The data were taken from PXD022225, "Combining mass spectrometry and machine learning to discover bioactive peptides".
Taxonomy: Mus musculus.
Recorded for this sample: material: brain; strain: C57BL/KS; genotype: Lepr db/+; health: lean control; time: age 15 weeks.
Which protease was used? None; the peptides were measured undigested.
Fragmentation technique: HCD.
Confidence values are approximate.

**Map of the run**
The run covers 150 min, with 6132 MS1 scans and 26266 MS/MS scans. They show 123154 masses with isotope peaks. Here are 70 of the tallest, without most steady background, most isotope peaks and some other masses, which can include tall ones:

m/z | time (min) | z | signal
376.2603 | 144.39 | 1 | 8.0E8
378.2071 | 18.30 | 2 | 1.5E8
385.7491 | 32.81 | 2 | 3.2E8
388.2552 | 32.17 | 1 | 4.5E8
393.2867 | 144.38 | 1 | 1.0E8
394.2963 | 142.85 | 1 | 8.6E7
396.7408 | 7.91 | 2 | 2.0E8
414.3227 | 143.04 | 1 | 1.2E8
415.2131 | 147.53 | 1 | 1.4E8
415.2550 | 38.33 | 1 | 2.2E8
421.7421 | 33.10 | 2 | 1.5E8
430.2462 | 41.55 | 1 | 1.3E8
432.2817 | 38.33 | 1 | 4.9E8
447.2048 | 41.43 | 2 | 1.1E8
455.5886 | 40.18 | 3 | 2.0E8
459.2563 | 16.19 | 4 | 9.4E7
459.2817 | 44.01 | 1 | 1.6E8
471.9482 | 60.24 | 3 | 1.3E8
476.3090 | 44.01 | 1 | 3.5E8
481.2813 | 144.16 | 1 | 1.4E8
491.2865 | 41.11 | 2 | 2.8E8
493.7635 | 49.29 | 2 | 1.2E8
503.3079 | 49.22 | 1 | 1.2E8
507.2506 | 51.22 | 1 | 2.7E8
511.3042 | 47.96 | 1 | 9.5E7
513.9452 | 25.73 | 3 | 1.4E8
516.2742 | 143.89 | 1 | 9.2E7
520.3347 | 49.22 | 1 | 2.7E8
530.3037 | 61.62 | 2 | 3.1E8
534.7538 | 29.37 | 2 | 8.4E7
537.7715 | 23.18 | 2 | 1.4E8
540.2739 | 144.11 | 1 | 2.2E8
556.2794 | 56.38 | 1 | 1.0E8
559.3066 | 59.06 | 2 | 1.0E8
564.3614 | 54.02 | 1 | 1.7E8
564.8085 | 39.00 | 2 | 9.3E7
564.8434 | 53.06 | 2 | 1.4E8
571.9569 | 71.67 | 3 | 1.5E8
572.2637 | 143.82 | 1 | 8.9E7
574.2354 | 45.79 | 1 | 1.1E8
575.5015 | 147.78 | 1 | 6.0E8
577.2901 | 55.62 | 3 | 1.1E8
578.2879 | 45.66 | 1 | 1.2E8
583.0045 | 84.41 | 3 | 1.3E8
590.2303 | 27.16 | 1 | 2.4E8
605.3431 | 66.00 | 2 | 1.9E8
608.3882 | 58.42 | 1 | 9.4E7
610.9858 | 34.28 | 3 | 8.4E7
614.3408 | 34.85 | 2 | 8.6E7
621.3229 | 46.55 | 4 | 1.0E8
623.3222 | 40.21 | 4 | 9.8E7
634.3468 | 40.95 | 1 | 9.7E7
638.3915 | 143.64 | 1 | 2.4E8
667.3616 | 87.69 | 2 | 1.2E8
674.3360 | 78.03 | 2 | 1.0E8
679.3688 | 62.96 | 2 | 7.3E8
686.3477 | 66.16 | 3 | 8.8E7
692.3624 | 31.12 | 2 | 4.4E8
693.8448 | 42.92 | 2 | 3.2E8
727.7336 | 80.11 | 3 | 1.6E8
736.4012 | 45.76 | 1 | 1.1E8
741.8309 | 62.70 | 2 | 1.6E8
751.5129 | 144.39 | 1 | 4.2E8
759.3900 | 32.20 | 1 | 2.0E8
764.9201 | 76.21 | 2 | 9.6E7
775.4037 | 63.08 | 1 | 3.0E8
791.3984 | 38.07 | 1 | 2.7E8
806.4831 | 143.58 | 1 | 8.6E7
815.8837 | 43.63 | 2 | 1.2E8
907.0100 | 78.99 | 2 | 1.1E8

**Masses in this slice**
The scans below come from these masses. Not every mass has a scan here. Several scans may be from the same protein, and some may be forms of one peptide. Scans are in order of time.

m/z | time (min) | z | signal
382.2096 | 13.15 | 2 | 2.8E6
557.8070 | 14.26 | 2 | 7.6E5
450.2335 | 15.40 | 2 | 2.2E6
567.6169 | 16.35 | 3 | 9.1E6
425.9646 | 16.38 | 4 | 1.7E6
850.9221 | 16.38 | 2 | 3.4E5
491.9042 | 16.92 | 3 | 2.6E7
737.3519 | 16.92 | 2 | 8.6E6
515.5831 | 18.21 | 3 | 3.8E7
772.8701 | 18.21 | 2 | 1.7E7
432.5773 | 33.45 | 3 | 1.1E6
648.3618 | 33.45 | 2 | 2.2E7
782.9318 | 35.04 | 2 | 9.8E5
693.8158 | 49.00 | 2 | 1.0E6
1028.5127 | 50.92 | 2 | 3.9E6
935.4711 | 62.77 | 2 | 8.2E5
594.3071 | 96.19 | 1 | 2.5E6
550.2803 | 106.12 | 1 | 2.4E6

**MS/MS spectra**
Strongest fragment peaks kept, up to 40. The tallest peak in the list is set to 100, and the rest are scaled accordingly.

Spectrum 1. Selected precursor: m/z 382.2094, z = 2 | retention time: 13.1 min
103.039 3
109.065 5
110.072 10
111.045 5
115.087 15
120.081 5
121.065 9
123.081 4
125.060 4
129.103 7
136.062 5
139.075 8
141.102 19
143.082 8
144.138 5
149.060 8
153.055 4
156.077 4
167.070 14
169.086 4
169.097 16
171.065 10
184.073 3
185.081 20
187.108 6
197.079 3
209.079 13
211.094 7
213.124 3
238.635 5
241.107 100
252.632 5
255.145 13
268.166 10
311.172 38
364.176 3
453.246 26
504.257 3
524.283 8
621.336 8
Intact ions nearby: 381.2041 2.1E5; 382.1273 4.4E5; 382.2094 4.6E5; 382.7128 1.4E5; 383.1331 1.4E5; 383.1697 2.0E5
Peptide call: AAPAPTHV [moderate]
From: Neurosecretory protein VGF (Vgf, Q0VGU4), if the peptide is right
What each peak is: 255.15 [y2+], 453.25 [y4+], 524.28 [y5+], 621.34 [y6+], 143.08 [b2+], 311.17 [b4+], 115.09 [a2+], 504.26 [PAPTH internal], 110.07 [immonium H]

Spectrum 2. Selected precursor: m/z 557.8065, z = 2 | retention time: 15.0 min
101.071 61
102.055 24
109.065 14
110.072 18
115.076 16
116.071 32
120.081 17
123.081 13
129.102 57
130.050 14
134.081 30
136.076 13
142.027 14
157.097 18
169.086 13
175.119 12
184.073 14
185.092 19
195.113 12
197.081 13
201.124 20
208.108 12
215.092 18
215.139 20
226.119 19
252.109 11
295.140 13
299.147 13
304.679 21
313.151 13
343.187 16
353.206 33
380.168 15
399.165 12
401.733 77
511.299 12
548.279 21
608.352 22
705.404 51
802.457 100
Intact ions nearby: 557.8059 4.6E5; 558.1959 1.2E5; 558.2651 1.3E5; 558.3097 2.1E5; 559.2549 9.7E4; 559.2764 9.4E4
Peptide call: SPQPPPPAPAR [very strong]
From: Neurosecretory protein VGF (Vgf, Q0VGU4)
What each peak is: 175.12 [y1+], 511.30 [y5+], 608.35 [y6+], 304.68 [y6++], 705.40 [y7+], 353.21 [y7++], 802.46 [y8+], 401.73 [y8++], 185.09 [b2+], 313.15 [b3+], 295.14 [b3-H2O+], 157.10 [a2+], 195.11 [PP internal], 226.12 [PQ internal], 101.07 [immonium Q]

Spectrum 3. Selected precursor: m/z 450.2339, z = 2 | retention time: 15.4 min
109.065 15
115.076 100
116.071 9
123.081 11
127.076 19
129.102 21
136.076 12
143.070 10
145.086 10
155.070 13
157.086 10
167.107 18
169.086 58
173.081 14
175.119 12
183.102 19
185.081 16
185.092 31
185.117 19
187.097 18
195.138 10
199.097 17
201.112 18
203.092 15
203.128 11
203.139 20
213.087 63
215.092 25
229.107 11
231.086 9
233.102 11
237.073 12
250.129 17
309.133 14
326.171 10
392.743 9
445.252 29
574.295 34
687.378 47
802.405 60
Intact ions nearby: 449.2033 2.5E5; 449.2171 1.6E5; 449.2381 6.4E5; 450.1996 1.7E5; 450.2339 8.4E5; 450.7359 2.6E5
Peptide call: PDLEAQAR [very strong]
From: Neurosecretory protein VGF (Vgf, Q0VGU4)
What each peak is: 175.12 [y1+], 445.25 [y4+], 574.30 [y5+], 687.38 [y6+], 802.41 [y7+], 213.09 [b2+], 326.17 [b3+], 185.09 [a2+]

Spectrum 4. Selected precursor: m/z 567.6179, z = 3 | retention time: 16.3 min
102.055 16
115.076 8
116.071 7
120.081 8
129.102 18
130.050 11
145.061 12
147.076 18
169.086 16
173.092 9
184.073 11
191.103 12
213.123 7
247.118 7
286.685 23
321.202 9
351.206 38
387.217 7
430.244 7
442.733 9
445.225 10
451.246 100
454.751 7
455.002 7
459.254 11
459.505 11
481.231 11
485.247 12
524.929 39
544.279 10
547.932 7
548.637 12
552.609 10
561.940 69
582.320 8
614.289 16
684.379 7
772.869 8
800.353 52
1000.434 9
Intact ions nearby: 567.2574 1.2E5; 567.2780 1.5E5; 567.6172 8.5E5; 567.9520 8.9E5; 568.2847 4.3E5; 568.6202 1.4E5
Peptide call: RAQEEADAEERRLQ [very strong]
From: Neurosecretory protein VGF (Vgf, Q0VGU4)
What each peak is: 147.08 [y1+], 286.69 [y4++], 351.21 [y5++], 451.25 [y7++], 544.28 [y9++], 772.87 [y13++], 485.25 [b4+], 614.29 [b5+], 800.35 [b7+], 1000.43 [b9+], 130.05 [y1-NH3+], 684.38 [y5-NH3+], 442.73 [y7-NH3++], 561.94 [p-NH3+++], 102.06 [immonium E]

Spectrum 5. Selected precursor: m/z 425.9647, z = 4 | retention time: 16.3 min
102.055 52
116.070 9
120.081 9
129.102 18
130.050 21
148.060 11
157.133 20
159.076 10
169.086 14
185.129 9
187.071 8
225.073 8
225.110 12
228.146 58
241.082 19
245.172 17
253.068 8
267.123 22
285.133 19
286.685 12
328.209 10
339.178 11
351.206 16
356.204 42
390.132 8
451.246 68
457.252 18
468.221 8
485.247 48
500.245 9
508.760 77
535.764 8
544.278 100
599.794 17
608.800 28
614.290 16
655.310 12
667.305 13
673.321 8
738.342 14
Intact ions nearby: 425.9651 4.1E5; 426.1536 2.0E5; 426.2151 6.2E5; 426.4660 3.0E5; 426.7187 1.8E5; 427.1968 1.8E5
Same neutral mass as scan 4, in a different charge state and at about the same time. The peaks in common include scan 4's b4+, b5+, y4++, y5++, y7++ and y9++.
Peptide call: RAQEEADAEERRLQ [very strong]
From: Neurosecretory protein VGF (Vgf, Q0VGU4)
What each peak is: 286.69 [y4++], 351.21 [y5++], 451.25 [y7++], 508.76 [y8++], 544.28 [y9++], 608.80 [y10++], 673.32 [y11++], 228.15 [b2+], 356.20 [b3+], 485.25 [b4+], 614.29 [b5+], 130.05 [y1-NH3+], 500.25 [y8-NH3++], 535.76 [y9-NH3++], 599.79 [y10-H2O++], 339.18 [b3-NH3+], 468.22 [b4-NH3+], 328.21 [a3+], 457.25 [a4+], 159.08 [AD-CO internal], 187.07 [AD internal], 102.06 [immonium E]

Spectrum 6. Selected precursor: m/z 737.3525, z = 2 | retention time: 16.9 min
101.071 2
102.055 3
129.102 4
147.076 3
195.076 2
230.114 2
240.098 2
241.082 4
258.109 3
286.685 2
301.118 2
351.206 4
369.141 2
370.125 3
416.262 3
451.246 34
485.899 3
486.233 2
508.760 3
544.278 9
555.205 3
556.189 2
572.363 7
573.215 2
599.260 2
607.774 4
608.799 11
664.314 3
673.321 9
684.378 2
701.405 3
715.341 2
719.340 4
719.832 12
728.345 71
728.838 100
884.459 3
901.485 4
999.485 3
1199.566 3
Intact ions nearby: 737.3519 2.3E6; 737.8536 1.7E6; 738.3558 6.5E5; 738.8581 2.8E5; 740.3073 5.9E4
Against scan 5, this peptide measures about 227.14 Da lighter. Shared peaks include scan 5's y7++, y8++, y9++, y10++ and y11++. Shifted by that mass: scan 5's b4+ to 258.11 (b2+ here).
Peptide call: QEEADAEERRLQ [very strong]
From: Neurosecretory protein VGF (Vgf, Q0VGU4)
What each peak is: 147.08 [y1+], 416.26 [y3+], 572.36 [y4+], 701.41 [y5+], 901.49 [y7+], 451.25 [y7++], 508.76 [y8++], 544.28 [y9++], 608.80 [y10++], 673.32 [y11++], 258.11 [b2+], 573.22 [b5+], 607.77 [b10++], 664.31 [b11++], 684.38 [y5-NH3+], 884.46 [y7-NH3+], 999.49 [y8-NH3+], 1199.57 [y10-NH3+], 240.10 [b2-H2O+], 241.08 [b2-NH3+], 369.14 [b3-H2O+], 370.13 [b3-NH3+], 555.21 [b5-H2O+], 556.19 [b5-NH3+], 599.26 [b10-NH3++], 101.07 [a1+], 230.11 [a2+], 728.35 [p-H2O++], 728.84 [p-NH3++], 486.23 [AEER internal], 102.06 [immonium E]

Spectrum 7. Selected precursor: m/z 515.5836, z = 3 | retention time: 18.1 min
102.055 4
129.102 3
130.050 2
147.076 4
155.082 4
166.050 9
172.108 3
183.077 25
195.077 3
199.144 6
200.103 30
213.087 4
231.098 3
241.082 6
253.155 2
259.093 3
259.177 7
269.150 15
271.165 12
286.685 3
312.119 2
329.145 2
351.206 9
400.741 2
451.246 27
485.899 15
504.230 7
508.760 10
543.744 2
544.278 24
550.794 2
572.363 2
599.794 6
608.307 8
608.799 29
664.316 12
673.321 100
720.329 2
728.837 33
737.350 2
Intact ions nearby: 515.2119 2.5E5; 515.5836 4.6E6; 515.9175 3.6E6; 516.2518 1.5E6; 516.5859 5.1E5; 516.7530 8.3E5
Relative to scan 6, this peptide measures about 71.04 Da heavier. The peaks in common include that scan's y1+, y4+, y7++, y8++, y9++, y10++ and y11++. Moved by the same mass: scan 6's b2+ to 329.15 (b3+ here).
Peptide call: AQEEADAEERRLQ [very strong]
From: Neurosecretory protein VGF (Vgf, Q0VGU4)
What each peak is: 147.08 [y1+], 572.36 [y4+], 286.69 [y4++], 351.21 [y5++], 451.25 [y7++], 508.76 [y8++], 544.28 [y9++], 608.80 [y10++], 673.32 [y11++], 737.35 [y12++], 200.10 [b2+], 329.15 [b3+], 130.05 [y1-NH3+], 599.79 [y10-H2O++], 664.32 [y11-H2O++], 728.84 [y12-NH3++], 183.08 [b2-NH3+], 312.12 [b3-NH3+], 172.11 [a2+], 231.10 [EE-CO internal], 241.08 [EE-H2O internal], 259.09 [EE internal], 102.06 [immonium E]

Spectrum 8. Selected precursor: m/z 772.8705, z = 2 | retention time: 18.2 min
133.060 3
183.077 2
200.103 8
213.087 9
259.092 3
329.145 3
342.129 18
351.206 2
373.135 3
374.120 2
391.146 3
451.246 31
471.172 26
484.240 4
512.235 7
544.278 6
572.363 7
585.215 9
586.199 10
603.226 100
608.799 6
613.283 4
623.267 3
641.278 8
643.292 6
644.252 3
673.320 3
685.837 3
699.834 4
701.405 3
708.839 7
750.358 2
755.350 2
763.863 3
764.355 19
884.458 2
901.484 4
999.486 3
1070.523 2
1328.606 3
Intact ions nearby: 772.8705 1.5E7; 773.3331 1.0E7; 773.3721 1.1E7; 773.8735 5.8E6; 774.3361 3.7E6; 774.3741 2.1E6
The same neutral mass as scan 7, in a different charge state and at about the same time. Recurring here: that scan's b2+, b3+, y4+, y7++, y9++, y10++ and y11++.
Peptide call: AQEEADAEERRLQ [very strong]
From: Neurosecretory protein VGF (Vgf, Q0VGU4)
What each peak is: 572.36 [y4+], 701.41 [y5+], 901.48 [y7+], 451.25 [y7++], 544.28 [y9++], 608.80 [y10++], 673.32 [y11++], 200.10 [b2+], 329.15 [b3+], 644.25 [b6+], 643.29 [b11++], 699.83 [b12++], 884.46 [y7-NH3+], 999.49 [y8-NH3+], 1070.52 [y9-NH3+], 1328.61 [y11-NH3+], 183.08 [b2-NH3+], 763.86 [p-H2O++], 764.36 [p-NH3++]

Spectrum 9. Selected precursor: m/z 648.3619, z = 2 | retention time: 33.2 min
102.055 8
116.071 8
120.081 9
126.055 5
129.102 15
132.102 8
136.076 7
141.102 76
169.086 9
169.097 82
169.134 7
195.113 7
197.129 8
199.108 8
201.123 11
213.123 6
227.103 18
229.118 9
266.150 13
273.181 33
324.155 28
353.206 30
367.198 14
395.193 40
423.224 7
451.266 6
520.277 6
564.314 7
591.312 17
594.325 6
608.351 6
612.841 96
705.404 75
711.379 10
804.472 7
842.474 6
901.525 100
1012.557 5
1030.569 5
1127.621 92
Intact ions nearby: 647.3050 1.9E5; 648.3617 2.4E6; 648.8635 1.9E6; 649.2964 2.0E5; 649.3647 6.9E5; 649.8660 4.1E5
Peptide call: APPEPVPPPRAAP [very strong]
From: Neurosecretory protein VGF (Vgf, Q0VGU4)
What each peak is: 116.07 [y1+], 608.35 [y6+], 705.40 [y7+], 353.21 [y7++], 804.47 [y8+], 901.53 [y9+], 451.27 [y9++], 1030.57 [y10+], 1127.62 [y11+], 564.31 [y11++], 612.84 [y12++], 169.10 [b2+], 266.15 [b3+], 395.19 [b4+], 591.31 [b6+], 1012.56 [y10-H2O+], 141.10 [a2+], 367.20 [a4+], 169.13 [PV-CO internal], 195.11 [PP internal], 197.13 [PV internal], 199.11 [PE-CO internal], 227.10 [PE internal], 324.16 [PPE internal], 423.22 [PEPV internal], 520.28 [PPEPV internal], 102.06 [immonium E]

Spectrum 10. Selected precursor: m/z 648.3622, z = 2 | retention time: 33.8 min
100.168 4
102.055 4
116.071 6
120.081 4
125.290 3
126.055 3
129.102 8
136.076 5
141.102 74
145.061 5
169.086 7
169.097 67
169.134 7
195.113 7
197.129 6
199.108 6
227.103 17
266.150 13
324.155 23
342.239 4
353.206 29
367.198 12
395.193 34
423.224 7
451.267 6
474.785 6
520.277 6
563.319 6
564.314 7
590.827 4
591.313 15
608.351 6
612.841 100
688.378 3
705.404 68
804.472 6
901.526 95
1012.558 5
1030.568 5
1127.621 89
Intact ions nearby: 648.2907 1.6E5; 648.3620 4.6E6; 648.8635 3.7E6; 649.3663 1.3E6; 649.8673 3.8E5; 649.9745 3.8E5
Same precursor as scan 9. Shared peaks include that scan's y7++, y8+, y9+, y9++, y10+, y11+, y11++ and y12++.
Peptide call: APPEPVPPPRAAP [very strong]
From: Neurosecretory protein VGF (Vgf, Q0VGU4)
What each peak is: 116.07 [y1+], 608.35 [y6+], 705.40 [y7+], 353.21 [y7++], 804.47 [y8+], 901.53 [y9+], 451.27 [y9++], 1030.57 [y10+], 1127.62 [y11+], 564.31 [y11++], 612.84 [y12++], 169.10 [b2+], 266.15 [b3+], 395.19 [b4+], 591.31 [b6+], 590.83 [b12++], 1012.56 [y10-H2O+], 141.10 [a2+], 367.20 [a4+], 563.32 [a6+], 169.13 [PV-CO internal], 195.11 [PP internal], 197.13 [PV internal], 199.11 [PE-CO internal], 227.10 [PE internal], 324.16 [PPE internal], 423.22 [PEPV internal], 520.28 [PPEPV internal], 102.06 [immonium E]

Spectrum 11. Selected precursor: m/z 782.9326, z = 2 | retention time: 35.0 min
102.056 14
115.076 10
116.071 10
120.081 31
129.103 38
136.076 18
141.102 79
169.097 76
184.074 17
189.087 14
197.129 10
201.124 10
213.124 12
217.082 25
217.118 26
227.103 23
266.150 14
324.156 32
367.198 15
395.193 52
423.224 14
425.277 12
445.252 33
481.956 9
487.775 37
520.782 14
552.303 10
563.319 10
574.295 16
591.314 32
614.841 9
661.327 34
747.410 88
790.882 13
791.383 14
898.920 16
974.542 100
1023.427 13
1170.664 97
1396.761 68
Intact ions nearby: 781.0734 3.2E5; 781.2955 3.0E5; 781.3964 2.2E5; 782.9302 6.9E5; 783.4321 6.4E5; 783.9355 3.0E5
Compared with scan 10, this peptide measures about 269.14 Da heavier. Recurring here: scan 10's b2+, b3+, b4+ and b6+. Shifted by that mass, divided by the ion's charge: that scan's y7+ to 974.54 (y10+ here), y7++ to 487.78 (y10++ here), y9+ to 1170.66 (y12+ here), y11+ to 1396.76 (y14+ here), y12++ to 747.41 (y15++ here).
Peptide call: APPEPVPPPRAAPAPT [strong]
From: Neurosecretory protein VGF (Vgf, Q0VGU4)
What each peak is: 217.12 [y2+], 974.54 [y10+], 487.78 [y10++], 1170.66 [y12+], 1396.76 [y14+], 747.41 [y15++], 169.10 [b2+], 266.15 [b3+], 395.19 [b4+], 591.31 [b6+], 102.06 [y1-H2O+], 367.20 [y4-H2O+], 141.10 [a2+], 563.32 [a6+], 197.13 [PV internal], 227.10 [PE internal], 324.16 [PPE internal], 423.22 [PEPV internal]

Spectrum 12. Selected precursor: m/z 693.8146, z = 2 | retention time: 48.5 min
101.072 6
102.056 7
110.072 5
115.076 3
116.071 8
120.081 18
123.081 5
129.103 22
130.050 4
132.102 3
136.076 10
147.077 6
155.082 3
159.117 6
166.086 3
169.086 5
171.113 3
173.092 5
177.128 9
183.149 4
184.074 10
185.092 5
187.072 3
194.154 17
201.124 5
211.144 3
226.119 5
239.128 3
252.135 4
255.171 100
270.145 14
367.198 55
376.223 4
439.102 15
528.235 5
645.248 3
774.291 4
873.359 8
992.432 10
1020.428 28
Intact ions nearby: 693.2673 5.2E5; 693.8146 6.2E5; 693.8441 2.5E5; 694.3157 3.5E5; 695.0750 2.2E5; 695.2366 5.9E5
Peptide call: DREEDEVFPPGP [very strong]
From: Neurosecretory protein VGF (Vgf, Q0VGU4)
What each peak is: 116.07 [y1+], 173.09 [y2+], 270.15 [y3+], 367.20 [y4+], 645.25 [b5+], 774.29 [b6+], 873.36 [b7+], 1020.43 [b8+], 155.08 [y2-H2O+], 252.14 [y3-H2O+], 992.43 [a8+], 102.06 [immonium E], 120.08 [immonium F]

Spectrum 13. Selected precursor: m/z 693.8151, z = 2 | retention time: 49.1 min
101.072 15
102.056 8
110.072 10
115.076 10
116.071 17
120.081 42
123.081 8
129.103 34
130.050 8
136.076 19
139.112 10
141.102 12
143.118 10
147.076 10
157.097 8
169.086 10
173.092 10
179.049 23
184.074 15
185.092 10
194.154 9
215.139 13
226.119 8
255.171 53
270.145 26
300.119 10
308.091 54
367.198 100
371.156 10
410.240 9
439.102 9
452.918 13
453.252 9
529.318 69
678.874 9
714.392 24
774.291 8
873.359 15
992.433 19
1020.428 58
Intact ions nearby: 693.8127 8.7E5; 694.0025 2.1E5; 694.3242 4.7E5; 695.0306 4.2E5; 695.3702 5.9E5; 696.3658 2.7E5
Same precursor as scan 12. Shared peaks include scan 12's b6+, b7+, b8+, y1+, y2+, y3+ and y4+.
Peptide call: DREEDEVFPPGP [very strong]
From: Neurosecretory protein VGF (Vgf, Q0VGU4)
What each peak is: 116.07 [y1+], 173.09 [y2+], 270.15 [y3+], 367.20 [y4+], 774.29 [b6+], 873.36 [b7+], 1020.43 [b8+], 992.43 [a8+], 102.06 [immonium E], 120.08 [immonium F]

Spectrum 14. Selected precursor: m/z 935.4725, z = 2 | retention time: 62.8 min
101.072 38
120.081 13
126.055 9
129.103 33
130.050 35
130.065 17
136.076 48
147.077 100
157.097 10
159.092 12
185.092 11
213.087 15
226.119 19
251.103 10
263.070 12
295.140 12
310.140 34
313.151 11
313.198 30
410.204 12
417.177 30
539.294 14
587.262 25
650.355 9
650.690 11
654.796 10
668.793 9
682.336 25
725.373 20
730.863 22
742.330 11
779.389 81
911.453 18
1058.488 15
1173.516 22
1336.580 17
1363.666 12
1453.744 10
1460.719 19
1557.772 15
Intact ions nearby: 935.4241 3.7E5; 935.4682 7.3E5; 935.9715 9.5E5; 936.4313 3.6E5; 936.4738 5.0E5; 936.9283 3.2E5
Compared with scan 2, the neutral mass is about 755.33 Da heavier. Recurring here: scan 2's b2+ and b3+. Shifted by that mass, divided by the ion's charge: that scan's y6+ to 1363.67 (y12+ here), y6++ to 682.34 (y12++ here), y7+ to 1460.72 (y13+ here), y7++ to 730.86 (y13++ here), y8+ to 1557.77 (y14+ here).
Peptide call: SPQPPPPAPARDELPDW [strong]
From: Neurosecretory protein VGF (Vgf, Q0VGU4)
What each peak is: 417.18 [y3+], 1363.67 [y12+], 682.34 [y12++], 1460.72 [y13+], 730.86 [y13++], 1557.77 [y14+], 779.39 [y14++], 185.09 [b2+], 313.15 [b3+], 410.20 [b4+], 1453.74 [b14+], 295.14 [b3-H2O+], 157.10 [a2+], 101.07 [immonium Q], 159.09 [immonium W]

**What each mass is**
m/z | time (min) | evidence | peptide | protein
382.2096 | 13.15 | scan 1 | AAPAPTHV (uncertain) | Vgf, if the peptide is right
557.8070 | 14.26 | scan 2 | SPQPPPPAPAR | Vgf
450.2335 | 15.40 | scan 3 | PDLEAQAR | Vgf
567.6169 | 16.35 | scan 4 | RAQEEADAEERRLQ | Vgf
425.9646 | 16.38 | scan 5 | RAQEEADAEERRLQ | Vgf
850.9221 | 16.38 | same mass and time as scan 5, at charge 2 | RAQEEADAEERRLQ | Vgf
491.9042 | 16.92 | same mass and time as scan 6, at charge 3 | QEEADAEERRLQ | Vgf
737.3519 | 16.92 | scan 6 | QEEADAEERRLQ | Vgf
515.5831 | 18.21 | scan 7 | AQEEADAEERRLQ | Vgf
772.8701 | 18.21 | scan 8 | AQEEADAEERRLQ | Vgf
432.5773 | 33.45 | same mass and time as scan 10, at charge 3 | APPEPVPPPRAAP | Vgf
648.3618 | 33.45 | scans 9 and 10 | APPEPVPPPRAAP | Vgf
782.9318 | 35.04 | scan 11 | APPEPVPPPRAAPAPT | Vgf
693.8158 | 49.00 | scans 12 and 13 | DREEDEVFPPGP | Vgf
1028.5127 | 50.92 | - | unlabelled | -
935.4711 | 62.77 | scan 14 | SPQPPPPAPARDELPDW | Vgf
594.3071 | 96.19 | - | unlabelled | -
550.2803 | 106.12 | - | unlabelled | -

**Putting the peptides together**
- Scans 2, 3, 4, 5, 6, 7, 8, 9, 10, 11, 12, 13 and 14: 9 peptides of Neurosecretory protein VGF (Vgf, Q0VGU4). These scans cover residues 490-505, 509-525, 533-544 and 579-600 of its 617 residues. Scan 1 may belong here too.